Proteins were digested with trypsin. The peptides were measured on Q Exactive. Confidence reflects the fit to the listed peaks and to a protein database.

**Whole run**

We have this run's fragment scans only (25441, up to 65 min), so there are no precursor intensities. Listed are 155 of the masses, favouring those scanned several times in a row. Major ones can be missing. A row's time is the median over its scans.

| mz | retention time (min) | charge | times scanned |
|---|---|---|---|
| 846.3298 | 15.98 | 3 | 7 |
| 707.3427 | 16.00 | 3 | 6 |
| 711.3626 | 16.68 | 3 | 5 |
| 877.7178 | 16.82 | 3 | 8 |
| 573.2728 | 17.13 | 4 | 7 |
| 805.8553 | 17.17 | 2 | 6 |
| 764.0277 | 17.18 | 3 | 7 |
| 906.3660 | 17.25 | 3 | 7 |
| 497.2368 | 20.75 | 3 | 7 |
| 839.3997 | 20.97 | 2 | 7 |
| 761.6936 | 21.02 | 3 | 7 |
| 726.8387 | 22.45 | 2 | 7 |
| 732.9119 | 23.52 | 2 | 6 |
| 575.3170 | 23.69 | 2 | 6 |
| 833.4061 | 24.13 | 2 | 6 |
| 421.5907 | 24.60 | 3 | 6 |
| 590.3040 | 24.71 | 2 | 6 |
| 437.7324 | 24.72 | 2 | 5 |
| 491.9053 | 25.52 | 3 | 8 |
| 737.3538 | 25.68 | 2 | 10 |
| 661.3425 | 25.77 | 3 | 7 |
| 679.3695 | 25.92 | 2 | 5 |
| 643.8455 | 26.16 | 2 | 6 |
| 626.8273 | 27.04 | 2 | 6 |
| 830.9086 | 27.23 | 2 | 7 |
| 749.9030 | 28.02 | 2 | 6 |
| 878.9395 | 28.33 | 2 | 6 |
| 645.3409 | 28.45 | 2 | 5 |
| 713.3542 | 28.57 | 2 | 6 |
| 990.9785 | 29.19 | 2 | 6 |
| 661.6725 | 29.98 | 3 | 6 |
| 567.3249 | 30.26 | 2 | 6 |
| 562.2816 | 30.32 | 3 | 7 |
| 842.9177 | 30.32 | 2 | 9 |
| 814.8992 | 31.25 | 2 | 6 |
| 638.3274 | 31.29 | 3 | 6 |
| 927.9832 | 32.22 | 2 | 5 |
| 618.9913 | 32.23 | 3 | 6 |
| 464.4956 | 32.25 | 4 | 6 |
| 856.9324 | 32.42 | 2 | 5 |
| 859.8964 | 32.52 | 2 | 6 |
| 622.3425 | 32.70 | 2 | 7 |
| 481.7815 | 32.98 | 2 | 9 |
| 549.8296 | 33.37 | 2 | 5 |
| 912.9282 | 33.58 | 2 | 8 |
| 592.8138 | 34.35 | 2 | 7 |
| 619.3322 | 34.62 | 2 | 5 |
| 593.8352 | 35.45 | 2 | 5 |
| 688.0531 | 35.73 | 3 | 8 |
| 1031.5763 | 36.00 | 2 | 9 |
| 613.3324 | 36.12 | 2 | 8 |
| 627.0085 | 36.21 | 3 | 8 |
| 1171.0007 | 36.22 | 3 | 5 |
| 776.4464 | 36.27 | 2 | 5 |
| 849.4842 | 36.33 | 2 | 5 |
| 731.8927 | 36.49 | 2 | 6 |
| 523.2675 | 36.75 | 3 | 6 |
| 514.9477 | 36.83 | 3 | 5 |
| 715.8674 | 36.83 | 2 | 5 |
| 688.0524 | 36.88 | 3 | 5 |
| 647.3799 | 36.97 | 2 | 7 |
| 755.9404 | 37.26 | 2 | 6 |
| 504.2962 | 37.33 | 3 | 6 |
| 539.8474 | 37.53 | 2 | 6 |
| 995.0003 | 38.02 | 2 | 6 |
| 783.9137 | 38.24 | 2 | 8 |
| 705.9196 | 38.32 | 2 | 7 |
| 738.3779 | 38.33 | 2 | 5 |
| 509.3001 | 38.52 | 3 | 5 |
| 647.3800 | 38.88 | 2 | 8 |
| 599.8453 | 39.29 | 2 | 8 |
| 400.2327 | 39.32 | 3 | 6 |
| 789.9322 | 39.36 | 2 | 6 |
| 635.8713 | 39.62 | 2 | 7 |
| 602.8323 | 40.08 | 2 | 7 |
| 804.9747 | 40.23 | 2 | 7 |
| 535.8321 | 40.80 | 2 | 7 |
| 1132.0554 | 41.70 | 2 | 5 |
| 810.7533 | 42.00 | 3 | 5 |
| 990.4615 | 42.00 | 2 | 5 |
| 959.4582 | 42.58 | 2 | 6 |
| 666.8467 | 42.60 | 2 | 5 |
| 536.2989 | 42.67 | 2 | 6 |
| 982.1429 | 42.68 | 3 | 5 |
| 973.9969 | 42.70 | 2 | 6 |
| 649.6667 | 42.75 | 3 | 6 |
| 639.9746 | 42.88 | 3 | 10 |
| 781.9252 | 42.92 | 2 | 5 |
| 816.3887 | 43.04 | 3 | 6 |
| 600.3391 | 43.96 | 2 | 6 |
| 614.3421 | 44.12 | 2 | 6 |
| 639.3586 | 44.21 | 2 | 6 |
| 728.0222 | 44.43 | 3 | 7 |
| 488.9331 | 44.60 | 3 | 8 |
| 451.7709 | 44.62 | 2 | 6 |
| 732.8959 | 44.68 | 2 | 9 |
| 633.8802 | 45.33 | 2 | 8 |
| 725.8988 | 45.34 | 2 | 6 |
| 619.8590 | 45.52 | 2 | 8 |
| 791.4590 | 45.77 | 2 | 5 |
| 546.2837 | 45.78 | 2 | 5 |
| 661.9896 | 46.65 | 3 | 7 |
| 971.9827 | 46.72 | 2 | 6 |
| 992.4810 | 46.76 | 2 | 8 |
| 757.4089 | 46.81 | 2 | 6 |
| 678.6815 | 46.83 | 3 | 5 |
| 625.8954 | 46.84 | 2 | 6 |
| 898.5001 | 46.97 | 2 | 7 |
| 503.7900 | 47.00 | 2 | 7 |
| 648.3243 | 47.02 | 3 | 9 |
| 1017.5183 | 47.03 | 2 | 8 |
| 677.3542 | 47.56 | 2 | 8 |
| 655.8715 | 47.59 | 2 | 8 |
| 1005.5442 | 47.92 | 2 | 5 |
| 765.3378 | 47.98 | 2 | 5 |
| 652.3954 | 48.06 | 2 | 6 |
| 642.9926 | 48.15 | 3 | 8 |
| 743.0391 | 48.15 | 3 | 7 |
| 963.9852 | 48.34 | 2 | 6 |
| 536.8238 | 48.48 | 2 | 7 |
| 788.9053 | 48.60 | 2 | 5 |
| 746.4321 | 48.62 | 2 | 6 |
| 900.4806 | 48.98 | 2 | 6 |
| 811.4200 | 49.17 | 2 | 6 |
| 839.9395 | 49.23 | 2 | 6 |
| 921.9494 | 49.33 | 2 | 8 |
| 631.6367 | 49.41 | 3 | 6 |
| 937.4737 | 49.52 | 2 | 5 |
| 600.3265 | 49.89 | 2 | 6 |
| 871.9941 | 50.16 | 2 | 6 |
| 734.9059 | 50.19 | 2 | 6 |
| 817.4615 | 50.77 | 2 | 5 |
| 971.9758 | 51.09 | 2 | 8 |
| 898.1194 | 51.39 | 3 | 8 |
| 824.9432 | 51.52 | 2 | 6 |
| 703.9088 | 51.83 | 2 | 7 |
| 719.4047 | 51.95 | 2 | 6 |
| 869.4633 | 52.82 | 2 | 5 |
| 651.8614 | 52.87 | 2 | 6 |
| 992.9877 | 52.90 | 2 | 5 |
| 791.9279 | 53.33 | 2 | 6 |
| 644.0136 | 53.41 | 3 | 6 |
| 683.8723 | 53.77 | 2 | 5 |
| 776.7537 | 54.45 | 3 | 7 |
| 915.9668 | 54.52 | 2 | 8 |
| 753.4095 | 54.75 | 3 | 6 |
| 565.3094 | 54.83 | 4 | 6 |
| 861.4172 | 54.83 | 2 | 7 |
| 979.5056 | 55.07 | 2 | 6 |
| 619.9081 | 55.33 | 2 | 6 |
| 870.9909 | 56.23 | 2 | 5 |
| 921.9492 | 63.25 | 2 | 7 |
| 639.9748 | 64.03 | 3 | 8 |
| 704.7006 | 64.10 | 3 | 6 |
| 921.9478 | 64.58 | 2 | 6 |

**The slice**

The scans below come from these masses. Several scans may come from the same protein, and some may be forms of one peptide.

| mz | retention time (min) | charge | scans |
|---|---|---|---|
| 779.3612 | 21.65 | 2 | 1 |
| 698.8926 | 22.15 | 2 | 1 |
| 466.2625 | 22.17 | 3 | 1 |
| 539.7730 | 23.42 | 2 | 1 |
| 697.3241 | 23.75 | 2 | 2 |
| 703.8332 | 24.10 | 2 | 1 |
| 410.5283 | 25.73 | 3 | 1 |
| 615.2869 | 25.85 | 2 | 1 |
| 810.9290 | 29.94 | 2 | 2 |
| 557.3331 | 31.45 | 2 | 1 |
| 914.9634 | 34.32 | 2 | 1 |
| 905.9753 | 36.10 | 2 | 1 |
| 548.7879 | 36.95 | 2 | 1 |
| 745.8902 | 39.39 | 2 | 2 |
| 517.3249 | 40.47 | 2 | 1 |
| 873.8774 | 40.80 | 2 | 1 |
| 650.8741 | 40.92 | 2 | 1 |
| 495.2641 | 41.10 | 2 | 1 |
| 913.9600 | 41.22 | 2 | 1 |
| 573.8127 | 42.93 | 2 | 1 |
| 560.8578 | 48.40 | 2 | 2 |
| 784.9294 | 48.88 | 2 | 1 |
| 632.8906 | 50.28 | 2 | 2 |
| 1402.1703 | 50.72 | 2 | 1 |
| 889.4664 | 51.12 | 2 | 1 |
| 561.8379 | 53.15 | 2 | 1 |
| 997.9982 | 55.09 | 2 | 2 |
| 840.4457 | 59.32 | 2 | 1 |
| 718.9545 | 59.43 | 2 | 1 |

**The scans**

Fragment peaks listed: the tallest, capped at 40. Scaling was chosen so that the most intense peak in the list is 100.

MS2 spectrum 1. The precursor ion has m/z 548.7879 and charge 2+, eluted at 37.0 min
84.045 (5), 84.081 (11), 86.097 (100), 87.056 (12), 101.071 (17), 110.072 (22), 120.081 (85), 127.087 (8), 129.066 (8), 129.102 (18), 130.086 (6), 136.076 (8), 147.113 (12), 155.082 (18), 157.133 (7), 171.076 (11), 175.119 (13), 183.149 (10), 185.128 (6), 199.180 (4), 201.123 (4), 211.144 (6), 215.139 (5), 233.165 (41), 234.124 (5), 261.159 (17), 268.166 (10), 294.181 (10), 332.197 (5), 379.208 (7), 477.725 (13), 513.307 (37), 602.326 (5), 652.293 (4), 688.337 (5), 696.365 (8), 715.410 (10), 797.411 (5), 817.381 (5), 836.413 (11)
Putative IDs:
- FLALQDDFK (more likely than not)
Annotation: immonium Q-NH3 84.045, immonium K-NH3 84.081, immonium L/I 86.097, immonium Q 101.071, immonium F 120.081, y1-H2O 129.102, y1-NH3 130.086, y1 147.113, internal LA-CO 157.133, internal LA 185.128, a2 233.165, b2 261.159, y2 294.181, b3 332.197, y5 652.293, y7 836.413

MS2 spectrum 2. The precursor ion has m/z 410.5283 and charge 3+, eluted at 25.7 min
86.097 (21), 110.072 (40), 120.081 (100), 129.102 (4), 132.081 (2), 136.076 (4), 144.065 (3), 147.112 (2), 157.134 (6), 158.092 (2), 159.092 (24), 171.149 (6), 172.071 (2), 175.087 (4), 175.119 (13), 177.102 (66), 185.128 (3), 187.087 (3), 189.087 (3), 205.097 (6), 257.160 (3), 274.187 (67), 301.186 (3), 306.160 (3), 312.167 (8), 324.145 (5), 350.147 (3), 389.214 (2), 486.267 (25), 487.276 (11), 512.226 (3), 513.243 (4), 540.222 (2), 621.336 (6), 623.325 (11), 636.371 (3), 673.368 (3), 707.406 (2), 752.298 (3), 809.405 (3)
Putative IDs:
- GFDTWHPDVR (almost certain)
Annotation: immonium H 110.072, immonium F 120.081, y1-NH3 158.092, immonium W 159.092, y1 175.119, a2 177.102, b2-H2O 187.087, b2 205.097, y2-NH3 257.160, y2 274.187, y5 2+ 312.167, internal WH 324.145, internal HPD 350.147, y3 389.214, y4 486.267, y8 2+ 513.243, internal DTWH 540.222, y5 623.325, y6 809.405

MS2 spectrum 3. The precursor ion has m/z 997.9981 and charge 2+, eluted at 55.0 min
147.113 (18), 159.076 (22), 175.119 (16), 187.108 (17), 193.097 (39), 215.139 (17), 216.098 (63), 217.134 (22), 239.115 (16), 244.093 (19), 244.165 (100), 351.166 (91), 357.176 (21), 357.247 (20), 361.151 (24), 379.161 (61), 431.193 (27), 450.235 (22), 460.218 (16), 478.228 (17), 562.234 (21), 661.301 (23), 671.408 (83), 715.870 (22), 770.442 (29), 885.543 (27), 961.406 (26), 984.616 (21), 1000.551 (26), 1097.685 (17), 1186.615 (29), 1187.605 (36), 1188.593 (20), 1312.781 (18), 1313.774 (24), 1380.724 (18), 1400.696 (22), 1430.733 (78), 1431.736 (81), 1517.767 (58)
Putative IDs:
- SAGYVSPFGEMVANDILPK (almost certain)
Annotation: y1 147.113, b2 159.076, internal VS 187.108, b3 216.098, y2 244.165, a4 351.166, y3 357.247, b4-H2O 361.151, b4 379.161, internal PFGE 431.193, a5 450.235, b5-H2O 460.218, b5 478.228, internal PFGEM 562.234, internal PFGEMV 661.301, y13 2+ 715.870, y7 770.442, y9 1000.551, y11 1186.615, y13 1430.733, y13 isotope 1431.736, y14 1517.767

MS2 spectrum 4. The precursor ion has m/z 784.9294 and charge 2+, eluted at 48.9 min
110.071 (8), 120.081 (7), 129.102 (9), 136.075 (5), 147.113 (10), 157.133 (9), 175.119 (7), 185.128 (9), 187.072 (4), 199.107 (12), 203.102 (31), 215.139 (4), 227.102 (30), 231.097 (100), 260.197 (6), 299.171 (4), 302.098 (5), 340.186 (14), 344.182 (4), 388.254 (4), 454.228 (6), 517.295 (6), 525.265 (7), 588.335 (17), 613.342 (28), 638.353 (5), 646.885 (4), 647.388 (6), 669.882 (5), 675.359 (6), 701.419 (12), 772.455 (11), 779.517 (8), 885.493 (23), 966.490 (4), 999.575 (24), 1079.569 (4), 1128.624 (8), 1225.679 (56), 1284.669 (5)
Putative IDs:
- TEIPELNALAEQLK (almost certain)
Annotation: y1-H2O 129.102, y1 147.113, internal AL-CO 157.133, internal AL 185.128, internal PE-CO 199.107, a2 203.102, internal PE 227.102, b2 231.097, y2 260.197, internal LNA 299.171, internal EIP 340.186, b3 344.182, y3 388.254, internal PELN 454.228, y4 517.295, internal PELNA 525.265, y5 588.335, y11 2+ 613.342, internal PELNAL 638.353, y12 2+ 669.882, y6 701.419, y7 772.455, y9 999.575, y10 1128.624, y11 1225.679

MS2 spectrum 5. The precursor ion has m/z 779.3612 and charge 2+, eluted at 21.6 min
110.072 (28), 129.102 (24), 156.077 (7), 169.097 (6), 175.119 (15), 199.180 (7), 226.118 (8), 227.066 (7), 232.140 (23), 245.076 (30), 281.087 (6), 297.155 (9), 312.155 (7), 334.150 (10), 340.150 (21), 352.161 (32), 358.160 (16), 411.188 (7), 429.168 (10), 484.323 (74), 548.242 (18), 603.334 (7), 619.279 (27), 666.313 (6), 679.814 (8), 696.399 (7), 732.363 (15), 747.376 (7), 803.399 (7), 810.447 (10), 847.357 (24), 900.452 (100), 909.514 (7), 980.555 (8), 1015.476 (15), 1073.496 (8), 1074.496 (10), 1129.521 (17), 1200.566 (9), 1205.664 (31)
Putative IDs:
- EDLANDPALASNDGR (almost certain)
Annotation: internal PA 169.097, y1 175.119, b2-H2O 227.066, y2 232.140, b2 245.076, b3-H2O 340.150, b3 358.160, b4-H2O 411.188, y5 548.242, y6 619.279, y7 732.363, y8 803.399, y9 900.452, y10 1015.476, y11 1129.521, y12 1200.566

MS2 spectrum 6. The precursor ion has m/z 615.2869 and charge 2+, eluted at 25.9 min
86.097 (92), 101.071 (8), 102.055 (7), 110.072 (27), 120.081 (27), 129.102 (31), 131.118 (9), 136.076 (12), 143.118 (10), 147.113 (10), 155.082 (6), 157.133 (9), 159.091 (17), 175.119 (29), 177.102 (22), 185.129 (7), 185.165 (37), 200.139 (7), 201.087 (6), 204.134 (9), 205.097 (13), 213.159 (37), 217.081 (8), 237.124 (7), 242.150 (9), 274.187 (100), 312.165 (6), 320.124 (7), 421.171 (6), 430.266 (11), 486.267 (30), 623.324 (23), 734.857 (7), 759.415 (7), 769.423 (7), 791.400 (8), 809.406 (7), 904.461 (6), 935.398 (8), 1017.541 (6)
The same neutral mass as scan 2, at another charge and at about the same time. Recurring here: scan 2's b2, y1, y2, y4, y5, y5 2+ and y6.
Putative IDs:
- GFDTWHPDVR (almost certain)
Annotation: immonium H 110.072, immonium F 120.081, immonium W 159.091, y1 175.119, a2 177.102, b2 205.097, internal DT 217.081, y2 274.187, y5 2+ 312.165, b3 320.124, b4 421.171, y4 486.267, y5 623.324, y6-H2O 791.400, y6 809.406

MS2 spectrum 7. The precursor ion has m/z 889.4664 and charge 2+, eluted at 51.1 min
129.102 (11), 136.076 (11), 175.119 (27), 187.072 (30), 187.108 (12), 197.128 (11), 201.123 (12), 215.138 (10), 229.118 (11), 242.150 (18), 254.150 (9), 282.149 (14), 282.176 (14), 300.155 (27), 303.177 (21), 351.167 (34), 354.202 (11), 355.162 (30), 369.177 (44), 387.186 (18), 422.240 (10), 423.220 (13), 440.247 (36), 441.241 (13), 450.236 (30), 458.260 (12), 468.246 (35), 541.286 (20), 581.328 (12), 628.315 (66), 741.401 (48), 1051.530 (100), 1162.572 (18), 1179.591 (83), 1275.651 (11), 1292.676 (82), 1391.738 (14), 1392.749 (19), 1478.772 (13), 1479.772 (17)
Putative IDs:
- EGLSVLQYFISTHGAR (almost certain)
Annotation: immonium Y 136.076, y1 175.119, b2 187.072, internal SV 187.108, internal LS 201.123, internal LQ 242.150, b3 300.155, y3 303.177, b4-H2O 369.177, b4 387.186, b5-H2O 468.246, y5 541.286, b6-H2O 581.328, y6 628.315, y7 741.401, y9 1051.530, y10-NH3 1162.572, y10 1179.591, y11-NH3 1275.651, y11 1292.676, y12 1391.738, y12 isotope 1392.749, y13 1478.772, y13 isotope 1479.772

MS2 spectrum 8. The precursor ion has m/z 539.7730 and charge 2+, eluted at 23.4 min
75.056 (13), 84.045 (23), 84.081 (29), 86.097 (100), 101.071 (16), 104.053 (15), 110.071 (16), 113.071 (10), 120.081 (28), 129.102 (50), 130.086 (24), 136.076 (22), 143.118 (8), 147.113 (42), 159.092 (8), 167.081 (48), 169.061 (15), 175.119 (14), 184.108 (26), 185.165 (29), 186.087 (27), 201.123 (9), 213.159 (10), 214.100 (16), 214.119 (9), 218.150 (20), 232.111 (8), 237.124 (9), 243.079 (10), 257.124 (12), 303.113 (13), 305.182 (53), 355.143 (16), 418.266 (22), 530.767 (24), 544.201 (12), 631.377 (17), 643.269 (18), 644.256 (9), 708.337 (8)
Putative IDs:
- QMGMNVISAK (almost certain)
Annotation: immonium Q-NH3 84.045, immonium K-NH3 84.081, immonium L/I 86.097, a1 101.071, immonium M 104.053, y1-H2O 129.102, y1-NH3 130.086, y1 147.113, internal VI-CO 185.165, y2-NH3 201.123, internal VI 213.159, internal NV 214.119, y2 218.150, a2 232.111, b2-NH3 243.079, internal GMN 303.113, y3 305.182, y4 418.266, p-H2O 2+ 530.767, b5-H2O 544.201, y6 631.377, b6-H2O 643.269, b6-NH3 644.256

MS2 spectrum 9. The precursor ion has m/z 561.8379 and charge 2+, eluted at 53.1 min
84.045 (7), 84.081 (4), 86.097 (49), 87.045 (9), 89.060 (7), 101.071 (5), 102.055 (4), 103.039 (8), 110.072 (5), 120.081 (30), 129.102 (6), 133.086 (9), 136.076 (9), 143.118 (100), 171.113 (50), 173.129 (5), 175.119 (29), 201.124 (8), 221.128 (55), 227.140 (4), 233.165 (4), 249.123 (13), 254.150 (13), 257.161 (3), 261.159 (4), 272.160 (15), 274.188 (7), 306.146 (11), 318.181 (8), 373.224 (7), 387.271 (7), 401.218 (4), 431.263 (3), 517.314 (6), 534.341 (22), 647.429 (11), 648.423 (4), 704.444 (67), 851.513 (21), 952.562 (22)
Putative IDs:
- AVTFGLFLVR (almost certain)
Annotation: immonium L/I 86.097, immonium F 120.081, a2 143.118, b2 171.113, internal VT-CO 173.129, y1 175.119, internal VT 201.124, internal TF-CO 221.128, internal LF-CO 233.165, internal TF 249.123, b3-H2O 254.150, y2-NH3 257.161, internal LF 261.159, b3 272.160, y2 274.188, internal TFG 306.146, internal FGL 318.181, y3 387.271, b4-H2O 401.218, internal GLFL 431.263, y4-NH3 517.314, y4 534.341, y5 647.429, y6 704.444, y7 851.513, y8 952.562

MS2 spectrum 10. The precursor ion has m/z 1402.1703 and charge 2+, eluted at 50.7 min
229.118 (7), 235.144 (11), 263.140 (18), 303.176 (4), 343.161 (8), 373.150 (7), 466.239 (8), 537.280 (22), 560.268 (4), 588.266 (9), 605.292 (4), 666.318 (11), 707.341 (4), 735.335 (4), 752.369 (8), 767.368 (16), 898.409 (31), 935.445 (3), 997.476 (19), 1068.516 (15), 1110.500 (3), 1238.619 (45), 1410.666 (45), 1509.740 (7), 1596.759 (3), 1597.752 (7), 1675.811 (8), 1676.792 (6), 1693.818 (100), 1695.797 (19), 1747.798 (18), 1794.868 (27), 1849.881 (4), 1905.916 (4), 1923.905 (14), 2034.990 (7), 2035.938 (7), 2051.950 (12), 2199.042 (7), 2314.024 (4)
Putative IDs:
- YVVENFQETPSVGDGLAVMTEAYQR (almost certain)
Annotation: internal VE 229.118, a2 235.144, b2 263.140, y2 303.176, internal VEN 343.161, y3 466.239, y4 537.280, b5-NH3 588.266, b5 605.292, y5 666.318, b6-NH3 735.335, b6 752.369, y6 767.368, y7 898.409, y8 997.476, y9 1068.516, b9 1110.500, y11 1238.619, y13 1410.666, y14 1509.740, y15 1596.759, y16-H2O 1675.811, y16-NH3 1676.792, y16 1693.818, y17 1794.868, b18 1905.916, y18 1923.905, y19 2051.950, y20 2199.042

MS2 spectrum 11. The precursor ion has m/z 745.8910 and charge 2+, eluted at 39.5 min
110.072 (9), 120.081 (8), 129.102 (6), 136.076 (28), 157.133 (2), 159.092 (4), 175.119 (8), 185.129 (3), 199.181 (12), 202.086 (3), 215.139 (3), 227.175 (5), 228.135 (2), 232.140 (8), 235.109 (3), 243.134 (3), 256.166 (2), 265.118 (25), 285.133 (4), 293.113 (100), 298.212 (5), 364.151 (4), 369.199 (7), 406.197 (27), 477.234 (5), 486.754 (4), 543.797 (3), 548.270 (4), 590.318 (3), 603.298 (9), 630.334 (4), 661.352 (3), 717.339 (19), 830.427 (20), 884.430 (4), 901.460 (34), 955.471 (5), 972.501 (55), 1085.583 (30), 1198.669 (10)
Putative IDs:
- YEIIAALNSFHGR (almost certain)
Annotation: immonium H 110.072, immonium F 120.081, immonium Y 136.076, internal IA-CO 157.133, y1 175.119, internal IA 185.129, internal II-CO 199.181, internal EI-CO 215.139, internal II 227.175, internal LN 228.135, y2 232.140, internal SF 235.109, internal EI 243.134, internal IAA 256.166, a2 265.118, internal FH 285.133, b2 293.113, internal IIA 298.212, y3 369.199, b3 406.197, y9 2+ 486.754, b5 590.318, y5 603.298, b6 661.352, y6 717.339, y7 830.427, y8-NH3 884.430, y8 901.460, y9-NH3 955.471, y9 972.501, y10 1085.583, y11 1198.669

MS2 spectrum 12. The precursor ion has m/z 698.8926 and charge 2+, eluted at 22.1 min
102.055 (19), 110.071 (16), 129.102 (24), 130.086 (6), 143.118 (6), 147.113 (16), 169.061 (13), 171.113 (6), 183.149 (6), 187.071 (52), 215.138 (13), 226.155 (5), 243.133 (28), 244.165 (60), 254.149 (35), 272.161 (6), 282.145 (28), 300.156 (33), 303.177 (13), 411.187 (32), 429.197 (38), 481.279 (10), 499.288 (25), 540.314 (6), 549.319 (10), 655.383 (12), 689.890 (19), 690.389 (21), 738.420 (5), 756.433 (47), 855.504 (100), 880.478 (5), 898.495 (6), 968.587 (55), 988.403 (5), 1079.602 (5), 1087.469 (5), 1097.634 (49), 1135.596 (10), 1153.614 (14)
Putative IDs:
- EGIEIVTRPGTPK (almost certain)
Annotation: a1 102.055, y1-H2O 129.102, y1-NH3 130.086, internal GI-CO 143.118, y1 147.113, b2-H2O 169.061, internal GI 171.113, b2 187.071, internal IE-CO 215.138, y2-H2O 226.155, internal IE 243.133, y2 244.165, a3 272.161, b3-H2O 282.145, b3 300.156, b4-H2O 411.187, b4 429.197, y5-H2O 481.279, y5 499.288, y10-H2O 2+ 540.314, y10 2+ 549.319, y6 655.383, p-H2O 2+ 689.890, p-NH3 2+ 690.389, y7-H2O 738.420, y7 756.433, y8 855.504, b8-H2O 880.478, b8 898.495, y9 968.587, y10 1097.634, b11-H2O 1135.596, b11 1153.614

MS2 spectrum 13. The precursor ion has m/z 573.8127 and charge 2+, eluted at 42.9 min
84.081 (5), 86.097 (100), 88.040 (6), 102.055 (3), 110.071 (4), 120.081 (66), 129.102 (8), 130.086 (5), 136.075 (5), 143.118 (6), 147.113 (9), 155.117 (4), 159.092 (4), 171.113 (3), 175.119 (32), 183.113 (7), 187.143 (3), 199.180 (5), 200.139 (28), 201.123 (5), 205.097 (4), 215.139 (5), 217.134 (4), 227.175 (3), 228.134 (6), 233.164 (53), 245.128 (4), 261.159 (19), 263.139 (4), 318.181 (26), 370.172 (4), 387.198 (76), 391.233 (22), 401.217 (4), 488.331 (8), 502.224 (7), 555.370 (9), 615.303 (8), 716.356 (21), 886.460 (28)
Putative IDs:
- LFGLTIDPDR (almost certain)
Annotation: immonium L/I 86.097, immonium D 88.040, immonium F 120.081, internal GL-CO 143.118, internal GL 171.113, y1 175.119, internal LT-CO 187.143, internal FG 205.097, internal LT 215.139, a2 233.164, b2 261.159, b3 318.181, y3-NH3 370.172, y3 387.198, y4 502.224, y5 615.303, y6 716.356, y8 886.460

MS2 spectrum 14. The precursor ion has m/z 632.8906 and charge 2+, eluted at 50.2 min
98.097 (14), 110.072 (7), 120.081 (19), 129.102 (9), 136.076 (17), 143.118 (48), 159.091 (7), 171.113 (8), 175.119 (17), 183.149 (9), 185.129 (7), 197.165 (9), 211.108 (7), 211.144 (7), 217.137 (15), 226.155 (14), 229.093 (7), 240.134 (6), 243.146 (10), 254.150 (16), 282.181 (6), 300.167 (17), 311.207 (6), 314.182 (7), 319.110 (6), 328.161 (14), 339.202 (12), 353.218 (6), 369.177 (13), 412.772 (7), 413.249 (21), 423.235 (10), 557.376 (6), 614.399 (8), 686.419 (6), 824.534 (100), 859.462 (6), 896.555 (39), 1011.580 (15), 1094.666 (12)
Putative IDs:
- GLGGGVPLAALLAR (about even)
- GIGGGVPLAALLAR (about even)
Annotation (first sequence): a2 143.118, b2 171.113, y1 175.119, internal GVP 254.150, internal PLA 282.181, internal PLAA 353.218, y8 2+ 412.772, b6-H2O 423.235, y6 614.399, y8 824.534, y12 1094.666

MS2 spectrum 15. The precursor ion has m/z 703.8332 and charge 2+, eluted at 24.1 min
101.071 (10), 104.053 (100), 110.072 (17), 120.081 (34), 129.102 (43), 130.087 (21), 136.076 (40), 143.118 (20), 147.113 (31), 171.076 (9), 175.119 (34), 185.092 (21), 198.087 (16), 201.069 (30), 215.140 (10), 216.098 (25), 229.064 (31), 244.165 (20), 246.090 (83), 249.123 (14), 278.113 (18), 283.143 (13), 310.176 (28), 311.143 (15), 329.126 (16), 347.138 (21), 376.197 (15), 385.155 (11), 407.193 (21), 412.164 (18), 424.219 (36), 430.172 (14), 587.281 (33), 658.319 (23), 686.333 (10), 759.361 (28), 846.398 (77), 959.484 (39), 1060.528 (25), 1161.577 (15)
Putative IDs:
- MNTTLSTAYNYK (almost certain)
Annotation: immonium M 104.053, y1-H2O 129.102, y1-NH3 130.087, immonium Y 136.076, y1 147.113, internal NT-H2O 198.087, internal TL 215.140, internal NT 216.098, b2-NH3 229.064, b2 246.090, internal YN 278.113, y2 310.176, b3-H2O 329.126, b3 347.138, y3-NH3 407.193, y3 424.219, b4-H2O 430.172, y4 587.281, y5 658.319, y6 759.361, y7 846.398, y8 959.484, y9 1060.528, y10 1161.577

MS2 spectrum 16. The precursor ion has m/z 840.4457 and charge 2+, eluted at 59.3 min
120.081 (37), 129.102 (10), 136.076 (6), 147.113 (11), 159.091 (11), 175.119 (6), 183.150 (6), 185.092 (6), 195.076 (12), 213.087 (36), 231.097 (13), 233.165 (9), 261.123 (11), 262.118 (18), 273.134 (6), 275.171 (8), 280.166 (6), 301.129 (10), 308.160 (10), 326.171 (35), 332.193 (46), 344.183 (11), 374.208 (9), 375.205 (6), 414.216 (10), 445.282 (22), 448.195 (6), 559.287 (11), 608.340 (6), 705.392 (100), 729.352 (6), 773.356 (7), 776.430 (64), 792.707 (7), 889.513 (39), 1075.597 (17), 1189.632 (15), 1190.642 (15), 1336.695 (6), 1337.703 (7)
Putative IDs:
- ETLFNWLAPYVAGAK (almost certain)
Annotation: immonium F 120.081, y1-H2O 129.102, immonium Y 136.076, y1 147.113, immonium W 159.091, b2-H2O 213.087, b2 231.097, internal PY 261.123, internal FN 262.118, internal NW-CO 273.134, y3 275.171, internal NW 301.129, b3-H2O 326.171, b3 344.183, internal LFN 375.205, internal NWL 414.216, y5 445.282, internal FNW 448.195, internal PYVAGA 559.287, y6 608.340, y7 705.392, b6-H2O 773.356, y8 776.430, y9 889.513, y10 1075.597, y11 1189.632, y11 isotope 1190.642, y12 1336.695, y12 isotope 1337.703

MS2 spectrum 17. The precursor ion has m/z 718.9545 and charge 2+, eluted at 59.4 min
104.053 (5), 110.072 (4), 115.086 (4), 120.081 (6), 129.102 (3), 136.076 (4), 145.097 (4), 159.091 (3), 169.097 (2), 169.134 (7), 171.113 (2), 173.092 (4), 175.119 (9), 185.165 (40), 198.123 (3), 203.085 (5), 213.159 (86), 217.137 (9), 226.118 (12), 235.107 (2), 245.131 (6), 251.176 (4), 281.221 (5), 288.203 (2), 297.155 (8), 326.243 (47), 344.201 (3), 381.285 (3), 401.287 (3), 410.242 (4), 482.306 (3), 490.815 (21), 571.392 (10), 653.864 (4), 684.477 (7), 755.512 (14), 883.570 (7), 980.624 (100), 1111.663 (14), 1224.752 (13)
Putative IDs:
- LVLMPQALGLLLR (almost certain)
Annotation: immonium M 104.053, internal LG 171.113, y1 175.119, a2 185.165, internal PQ-CO 198.123, b2 213.159, internal LM-CO 217.137, internal PQ 226.118, internal LM 245.131, y2 288.203, internal PQA 297.155, b3 326.243, internal VLM 344.201, y3 401.287, internal PQAL 410.242, y9-NH3 2+ 482.306, y9 2+ 490.815, y5 571.392, y6 684.477, y7 755.512, y8 883.570, y9 980.624, y10 1111.663, y11 1224.752

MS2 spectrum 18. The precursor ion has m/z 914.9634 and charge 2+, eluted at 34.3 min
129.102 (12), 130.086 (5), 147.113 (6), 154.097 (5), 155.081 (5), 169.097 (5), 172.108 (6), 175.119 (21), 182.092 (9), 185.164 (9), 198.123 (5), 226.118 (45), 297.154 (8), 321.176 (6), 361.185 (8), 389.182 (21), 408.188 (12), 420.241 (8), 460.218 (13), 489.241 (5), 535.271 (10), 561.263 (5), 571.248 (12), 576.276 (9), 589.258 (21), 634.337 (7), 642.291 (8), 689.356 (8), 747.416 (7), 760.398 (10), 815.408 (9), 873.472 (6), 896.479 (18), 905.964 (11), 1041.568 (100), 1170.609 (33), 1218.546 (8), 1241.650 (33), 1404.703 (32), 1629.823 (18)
Putative IDs:
- QAPQYAEPALALSGAADR (almost certain)
Annotation: internal AP 169.097, a2 172.108, y1 175.119, b2-H2O 182.092, internal PQ-CO 198.123, internal PQ 226.118, b3 297.154, y3 361.185, internal PQY 389.182, b4-NH3 408.188, internal APQY 460.218, y5 489.241, b5-NH3 571.248, y6 576.276, internal PQYAE 589.258, b6-NH3 642.291, y7 689.356, y8 760.398, y16 2+ 815.408, y9 873.472, p-H2O 2+ 905.964, y11 1041.568, y12 1170.609, y13 1241.650, y14 1404.703, y16 1629.823

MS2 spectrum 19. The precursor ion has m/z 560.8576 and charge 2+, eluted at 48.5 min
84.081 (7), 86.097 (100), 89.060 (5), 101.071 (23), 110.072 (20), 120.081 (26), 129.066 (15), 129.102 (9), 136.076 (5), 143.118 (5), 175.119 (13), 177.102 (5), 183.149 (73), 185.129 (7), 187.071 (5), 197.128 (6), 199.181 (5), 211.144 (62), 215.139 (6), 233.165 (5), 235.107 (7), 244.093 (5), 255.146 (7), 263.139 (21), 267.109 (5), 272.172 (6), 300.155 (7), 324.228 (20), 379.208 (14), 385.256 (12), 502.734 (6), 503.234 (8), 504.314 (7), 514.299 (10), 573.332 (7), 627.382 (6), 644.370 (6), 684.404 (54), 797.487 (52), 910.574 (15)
Putative IDs:
- LPILGIELPR (almost certain)
Annotation: immonium L/I 86.097, y1 175.119, a2 183.149, b2 211.144, y2-NH3 255.146, y2 272.172, internal GIE 300.155, b3 324.228, y3 385.256, y9 2+ 504.314, y4 514.299, y5 627.382, y6 684.404, y7 797.487, y8 910.574

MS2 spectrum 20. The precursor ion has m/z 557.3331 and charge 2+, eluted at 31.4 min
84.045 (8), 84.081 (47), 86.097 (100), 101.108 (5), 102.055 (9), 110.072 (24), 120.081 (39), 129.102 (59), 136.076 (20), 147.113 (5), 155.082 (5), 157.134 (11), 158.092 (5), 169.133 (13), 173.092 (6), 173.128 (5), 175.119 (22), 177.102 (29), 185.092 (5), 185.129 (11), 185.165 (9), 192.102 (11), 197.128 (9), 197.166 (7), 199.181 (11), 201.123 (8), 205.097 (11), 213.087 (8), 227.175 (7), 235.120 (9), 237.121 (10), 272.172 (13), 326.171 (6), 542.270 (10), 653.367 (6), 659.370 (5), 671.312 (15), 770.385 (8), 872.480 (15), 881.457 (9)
Putative IDs:
- KLNVEELLR (highly likely)
Annotation: immonium E-H2O 84.045, immonium K-NH3 84.081, immonium L/I 86.097, a1 101.108, immonium E 102.055, y1-NH3 158.092, y1 175.119, y5 659.370, y7 872.480

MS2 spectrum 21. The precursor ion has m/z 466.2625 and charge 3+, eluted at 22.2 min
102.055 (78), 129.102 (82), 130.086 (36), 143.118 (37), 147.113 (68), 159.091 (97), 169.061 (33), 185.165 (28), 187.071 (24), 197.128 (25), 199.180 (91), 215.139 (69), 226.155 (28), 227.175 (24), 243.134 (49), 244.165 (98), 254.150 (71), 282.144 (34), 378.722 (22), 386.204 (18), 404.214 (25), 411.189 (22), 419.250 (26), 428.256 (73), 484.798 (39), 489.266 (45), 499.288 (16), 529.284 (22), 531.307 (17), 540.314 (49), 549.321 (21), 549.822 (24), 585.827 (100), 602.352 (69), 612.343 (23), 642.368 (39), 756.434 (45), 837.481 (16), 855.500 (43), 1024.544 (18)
The same neutral mass as scan 12, in a different charge state and at about the same time. The peaks in common include scan 12's b2, y1, y2, y5, y7, y8 and y10 2+.
Putative IDs:
- EGIEIVTRPGTPK (almost certain)
Annotation: a1 102.055, y1-H2O 129.102, y1-NH3 130.086, y1 147.113, b2-H2O 169.061, b2 187.071, internal IE-CO 215.139, y2-H2O 226.155, internal IE 243.134, y2 244.165, b3-H2O 282.144, y7 2+ 378.722, b4-H2O 411.189, y8-H2O 2+ 419.250, y8 2+ 428.256, y9 2+ 484.798, y5 499.288, y10-H2O 2+ 540.314, y10 2+ 549.321, y10 2+ isotope 549.822, y7 756.434, y8 855.500

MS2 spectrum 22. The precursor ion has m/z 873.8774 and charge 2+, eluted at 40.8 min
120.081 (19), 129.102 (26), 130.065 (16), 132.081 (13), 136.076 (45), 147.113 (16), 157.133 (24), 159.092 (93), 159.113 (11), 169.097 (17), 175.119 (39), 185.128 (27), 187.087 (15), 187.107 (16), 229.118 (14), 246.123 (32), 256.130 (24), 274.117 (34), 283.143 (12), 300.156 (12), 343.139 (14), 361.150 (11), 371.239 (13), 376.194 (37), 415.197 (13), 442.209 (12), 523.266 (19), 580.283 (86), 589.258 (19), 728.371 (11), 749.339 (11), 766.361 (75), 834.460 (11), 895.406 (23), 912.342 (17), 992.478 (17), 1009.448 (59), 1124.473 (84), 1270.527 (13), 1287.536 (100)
Putative IDs:
- VSSWYDNEWGFSNR (almost certain)
Annotation: immonium F 120.081, immonium Y 136.076, immonium W 159.092, a2 159.113, b2-H2O 169.097, y1 175.119, b2 187.107, internal SW-CO 246.123, b3-H2O 256.130, internal SW 274.117, internal SSW-H2O 343.139, internal SSW 361.150, y3 376.194, b4-H2O 442.209, y4 523.266, y5 580.283, y6-NH3 749.339, y6 766.361, y7 895.406, y8 1009.448, y9 1124.473, y10 1287.536

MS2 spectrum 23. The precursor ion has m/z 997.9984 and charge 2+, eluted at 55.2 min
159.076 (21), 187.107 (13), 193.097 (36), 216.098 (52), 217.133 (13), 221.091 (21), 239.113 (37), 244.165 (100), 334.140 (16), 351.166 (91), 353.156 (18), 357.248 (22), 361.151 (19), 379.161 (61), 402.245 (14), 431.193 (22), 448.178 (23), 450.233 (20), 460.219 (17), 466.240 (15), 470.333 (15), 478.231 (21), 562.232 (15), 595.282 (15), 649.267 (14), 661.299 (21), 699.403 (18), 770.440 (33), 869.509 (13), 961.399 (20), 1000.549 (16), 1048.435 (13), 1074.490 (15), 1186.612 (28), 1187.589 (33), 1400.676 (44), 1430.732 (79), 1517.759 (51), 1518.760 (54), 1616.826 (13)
Same precursor as scan 3 and at about the same time. Shared peaks include that scan's b5, y2, y3, y7, y9, y11, y13 and y14.
Putative IDs:
- SAGYVSPFGEMVANDILPK (almost certain)
Annotation: b2 159.076, internal VS 187.107, internal GY-CO 193.097, b3 216.098, internal GY 221.091, y2 244.165, internal FGE 334.140, a4 351.166, y3 357.248, b4-H2O 361.151, b4 379.161, internal PFGE 431.193, a5 450.233, b5-H2O 460.219, y4 470.333, b5 478.231, internal PFGEM 562.232, internal PFGEMV 661.299, y6 699.403, y7 770.440, y8 869.509, y9 1000.549, y11 1186.612, y13 1430.732, y14 1517.759, y14 isotope 1518.760, y15 1616.826

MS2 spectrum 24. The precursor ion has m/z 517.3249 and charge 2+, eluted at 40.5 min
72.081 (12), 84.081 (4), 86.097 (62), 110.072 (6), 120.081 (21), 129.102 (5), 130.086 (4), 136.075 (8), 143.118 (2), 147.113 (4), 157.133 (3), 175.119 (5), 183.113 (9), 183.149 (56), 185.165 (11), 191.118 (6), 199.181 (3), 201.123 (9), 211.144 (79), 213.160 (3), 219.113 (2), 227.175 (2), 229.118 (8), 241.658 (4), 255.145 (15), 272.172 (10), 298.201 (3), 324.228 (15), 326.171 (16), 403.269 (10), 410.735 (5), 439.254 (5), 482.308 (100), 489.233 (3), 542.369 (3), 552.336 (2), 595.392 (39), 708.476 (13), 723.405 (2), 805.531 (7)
Putative IDs:
- LDPLLPIPR (almost certain)
Annotation: immonium L/I 86.097, y1 175.119, internal PL-CO 183.149, internal LL-CO 199.181, a2 201.123, internal PL 211.144, internal LL 227.175, b2 229.118, y4 2+ 241.658, y2-NH3 255.145, y2 272.172, y5 2+ 298.201, internal PLL 324.228, b3 326.171, y7 2+ 403.269, b4 439.254, y4 482.308, b5 552.336, y5 595.392, y6 708.476, y7 805.531

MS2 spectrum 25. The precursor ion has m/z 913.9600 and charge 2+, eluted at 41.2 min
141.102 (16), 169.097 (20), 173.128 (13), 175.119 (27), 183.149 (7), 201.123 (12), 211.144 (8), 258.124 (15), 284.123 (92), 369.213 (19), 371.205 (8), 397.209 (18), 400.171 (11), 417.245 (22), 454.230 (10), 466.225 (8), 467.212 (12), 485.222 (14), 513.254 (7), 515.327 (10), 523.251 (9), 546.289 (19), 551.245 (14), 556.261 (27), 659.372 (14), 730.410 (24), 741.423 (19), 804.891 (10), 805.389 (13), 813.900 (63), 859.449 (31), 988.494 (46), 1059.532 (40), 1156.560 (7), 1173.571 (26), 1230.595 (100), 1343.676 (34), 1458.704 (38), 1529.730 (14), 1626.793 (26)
Putative IDs: not identified

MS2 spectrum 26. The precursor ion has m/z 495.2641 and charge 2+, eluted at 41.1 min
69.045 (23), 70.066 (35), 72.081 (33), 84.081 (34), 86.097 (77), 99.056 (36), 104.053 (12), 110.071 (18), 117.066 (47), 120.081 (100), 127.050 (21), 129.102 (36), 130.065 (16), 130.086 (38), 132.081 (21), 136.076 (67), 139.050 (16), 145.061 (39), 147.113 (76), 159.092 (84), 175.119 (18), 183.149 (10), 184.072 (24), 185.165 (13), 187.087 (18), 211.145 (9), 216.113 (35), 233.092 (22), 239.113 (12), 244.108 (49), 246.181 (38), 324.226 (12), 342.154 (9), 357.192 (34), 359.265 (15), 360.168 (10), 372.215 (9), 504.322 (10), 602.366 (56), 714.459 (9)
Putative IDs:
- GSGWGWLVK (almost certain)
Annotation: immonium V 72.081, immonium K-NH3 84.081, immonium L/I 86.097, a2 117.066, b2-H2O 127.050, y1-H2O 129.102, y1-NH3 130.086, b2 145.061, y1 147.113, immonium W 159.092, b3-H2O 184.072, internal GW-CO 216.113, internal GW 244.108, y2 246.181, internal GWL 357.192, y3 359.265, y5 602.366

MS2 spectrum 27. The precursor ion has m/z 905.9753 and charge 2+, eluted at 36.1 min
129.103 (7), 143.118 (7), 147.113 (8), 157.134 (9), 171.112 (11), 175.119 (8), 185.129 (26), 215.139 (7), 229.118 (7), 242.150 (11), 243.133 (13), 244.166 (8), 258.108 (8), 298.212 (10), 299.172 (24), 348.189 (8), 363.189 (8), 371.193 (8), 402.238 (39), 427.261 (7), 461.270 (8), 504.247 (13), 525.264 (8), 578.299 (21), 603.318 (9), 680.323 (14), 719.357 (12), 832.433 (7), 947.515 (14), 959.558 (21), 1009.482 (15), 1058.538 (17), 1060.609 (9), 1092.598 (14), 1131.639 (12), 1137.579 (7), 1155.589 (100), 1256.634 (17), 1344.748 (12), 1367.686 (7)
Putative IDs:
- IALEQTPPELGADITDK (almost certain)
Annotation: y1-H2O 129.103, internal LG-CO 143.118, y1 147.113, a2 157.134, internal LG 171.112, b2 185.129, internal IT 215.139, internal DI 229.118, internal LGA 242.150, internal LE 243.133, internal EQ 258.108, b3 298.212, y3 363.189, internal LEQ 371.193, y11 2+ 578.299, y7 719.357, y10 1058.538, b10 1092.598, y11-H2O 1137.579, y11 1155.589, y12 1256.634

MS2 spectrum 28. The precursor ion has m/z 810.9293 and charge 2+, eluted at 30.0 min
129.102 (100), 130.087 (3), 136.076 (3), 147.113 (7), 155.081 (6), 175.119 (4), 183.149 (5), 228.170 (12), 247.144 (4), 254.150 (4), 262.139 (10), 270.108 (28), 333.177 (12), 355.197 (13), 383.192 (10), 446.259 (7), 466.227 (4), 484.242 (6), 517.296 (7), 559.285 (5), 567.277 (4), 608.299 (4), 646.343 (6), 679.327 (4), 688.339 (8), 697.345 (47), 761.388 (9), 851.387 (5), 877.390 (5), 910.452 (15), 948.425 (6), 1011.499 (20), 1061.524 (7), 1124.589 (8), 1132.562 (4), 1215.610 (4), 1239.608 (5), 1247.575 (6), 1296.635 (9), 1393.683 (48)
Putative IDs:
- VKPGDLTTYEALADK (almost certain)
Annotation: y1-H2O 129.102, y1-NH3 130.087, immonium Y 136.076, y1 147.113, internal PG 155.081, b2 228.170, y2 262.139, internal PGD 270.108, y3 333.177, internal PGDL 383.192, y4 446.259, internal PGDLT 484.242, y5 517.296, y6 646.343, y13-H2O 2+ 688.339, y13 2+ 697.345, y14 2+ 761.388, y8 910.452, y9 1011.499, y10 1124.589, y11 1239.608, y12 1296.635, y13 1393.683

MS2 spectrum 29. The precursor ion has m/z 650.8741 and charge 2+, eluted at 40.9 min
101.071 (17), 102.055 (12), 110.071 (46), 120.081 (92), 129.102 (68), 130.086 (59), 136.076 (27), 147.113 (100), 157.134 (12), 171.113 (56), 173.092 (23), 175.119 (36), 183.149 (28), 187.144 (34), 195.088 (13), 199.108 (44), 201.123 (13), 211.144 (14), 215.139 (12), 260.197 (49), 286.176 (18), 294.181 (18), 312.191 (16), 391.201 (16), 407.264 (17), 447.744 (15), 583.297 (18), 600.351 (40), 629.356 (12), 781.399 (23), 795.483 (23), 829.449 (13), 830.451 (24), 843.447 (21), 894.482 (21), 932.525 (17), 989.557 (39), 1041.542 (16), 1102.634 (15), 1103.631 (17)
Putative IDs:
- TPLGHFQLFLK (almost certain)
Annotation: immonium Q 101.071, immonium H 110.071, immonium F 120.081, y1-H2O 129.102, y1-NH3 130.086, y1 147.113, a2 171.113, internal PL-CO 183.149, internal GH 195.088, b2 199.108, internal PL 211.144, y2 260.197, b3-H2O 294.181, b3 312.191, b7 2+ 391.201, y3 407.264, b8 2+ 447.744, y10 2+ 600.351, b7 781.399, y6 795.483, b8 894.482, y7 932.525, y8 989.557, b9 1041.542, y9 1102.634, y9 isotope 1103.631

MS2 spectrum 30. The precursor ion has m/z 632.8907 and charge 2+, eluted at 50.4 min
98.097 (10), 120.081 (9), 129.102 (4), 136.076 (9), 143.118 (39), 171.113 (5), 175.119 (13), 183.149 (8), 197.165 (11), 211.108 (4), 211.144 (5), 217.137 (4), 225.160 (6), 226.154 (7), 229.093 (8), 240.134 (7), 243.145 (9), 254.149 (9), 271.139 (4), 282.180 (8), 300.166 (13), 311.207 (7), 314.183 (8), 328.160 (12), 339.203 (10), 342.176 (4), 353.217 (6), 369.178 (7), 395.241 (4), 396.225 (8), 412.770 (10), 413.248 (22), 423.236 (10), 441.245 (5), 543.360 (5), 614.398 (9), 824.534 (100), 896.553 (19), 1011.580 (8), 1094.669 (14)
Putative IDs:
- GLGGGVPLAALLAR (about even)
- GIGGGVPLAALLAR (about even)
Annotation (first sequence): a2 143.118, b2 171.113, y1 175.119, internal PL-CO 183.149, internal PL 211.144, internal GVP 254.149, internal GGGV 271.139, internal PLA 282.180, a5 314.183, b5 342.176, internal PLAA 353.217, y8 2+ 412.770, a6 413.248, b6-H2O 423.236, b6 441.245, y5 543.360, y6 614.398, y8 824.534, y12 1094.669

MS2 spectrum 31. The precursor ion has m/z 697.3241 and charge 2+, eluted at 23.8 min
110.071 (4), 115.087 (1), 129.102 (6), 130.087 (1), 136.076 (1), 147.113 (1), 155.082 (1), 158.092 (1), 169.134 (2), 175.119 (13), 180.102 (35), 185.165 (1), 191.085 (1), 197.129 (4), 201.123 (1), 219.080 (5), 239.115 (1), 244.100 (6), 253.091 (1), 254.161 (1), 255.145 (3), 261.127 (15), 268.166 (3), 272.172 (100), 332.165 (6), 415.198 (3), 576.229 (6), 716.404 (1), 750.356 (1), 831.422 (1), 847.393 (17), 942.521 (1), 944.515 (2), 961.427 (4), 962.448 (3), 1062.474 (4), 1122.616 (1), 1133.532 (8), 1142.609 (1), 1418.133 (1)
Putative IDs:
- LM(ox)ATNPSEFDPR (almost certain)
Annotation: y1-NH3 158.092, y1 175.119, internal M(ox)A-CO 191.085, b2-CH4SO 197.129, internal M(ox)A 219.080, y2-H2O 254.161, y2-NH3 255.145, b2 261.127, b3-CH4SO 268.166, y2 272.172, b3 332.165, b4-H2O 415.198, internal PSEFD 576.229, y6 750.356, y7 847.393, y8 961.427, y9 1062.474, y10 1133.532

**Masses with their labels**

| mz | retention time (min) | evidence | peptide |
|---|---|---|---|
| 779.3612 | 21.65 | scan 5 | EDLANDPALASNDGR |
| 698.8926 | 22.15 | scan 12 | EGIEIVTRPGTPK |
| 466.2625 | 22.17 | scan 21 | EGIEIVTRPGTPK |
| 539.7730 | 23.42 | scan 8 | QMGMNVISAK |
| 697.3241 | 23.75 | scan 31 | LM(ox)ATNPSEFDPR |
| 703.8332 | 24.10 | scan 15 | MNTTLSTAYNYK |
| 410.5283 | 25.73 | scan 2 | GFDTWHPDVR |
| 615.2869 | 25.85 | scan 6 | GFDTWHPDVR |
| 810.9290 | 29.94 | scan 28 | VKPGDLTTYEALADK |
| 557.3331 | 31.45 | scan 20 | KLNVEELLR |
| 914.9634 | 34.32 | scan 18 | QAPQYAEPALALSGAADR |
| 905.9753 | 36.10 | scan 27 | IALEQTPPELGADITDK |
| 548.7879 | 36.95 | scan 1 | FLALQDDFK (uncertain) |
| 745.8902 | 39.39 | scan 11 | YEIIAALNSFHGR |
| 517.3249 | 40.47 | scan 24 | LDPLLPIPR |
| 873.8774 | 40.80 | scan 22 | VSSWYDNEWGFSNR |
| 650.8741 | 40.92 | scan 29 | TPLGHFQLFLK |
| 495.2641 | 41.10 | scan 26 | GSGWGWLVK |
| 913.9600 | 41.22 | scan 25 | no label |
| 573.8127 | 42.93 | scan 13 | LFGLTIDPDR |
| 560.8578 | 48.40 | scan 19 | LPILGIELPR |
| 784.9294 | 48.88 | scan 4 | TEIPELNALAEQLK |
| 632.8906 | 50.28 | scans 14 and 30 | GLGGGVPLAALLAR (I or L uncertain) |
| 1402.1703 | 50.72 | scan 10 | YVVENFQETPSVGDGLAVMTEAYQR |
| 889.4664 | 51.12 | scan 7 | EGLSVLQYFISTHGAR |
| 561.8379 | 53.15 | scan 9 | AVTFGLFLVR |
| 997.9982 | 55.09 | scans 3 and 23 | SAGYVSPFGEMVANDILPK |
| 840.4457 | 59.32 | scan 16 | ETLFNWLAPYVAGAK |
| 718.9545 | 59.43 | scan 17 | LVLMPQALGLLLR |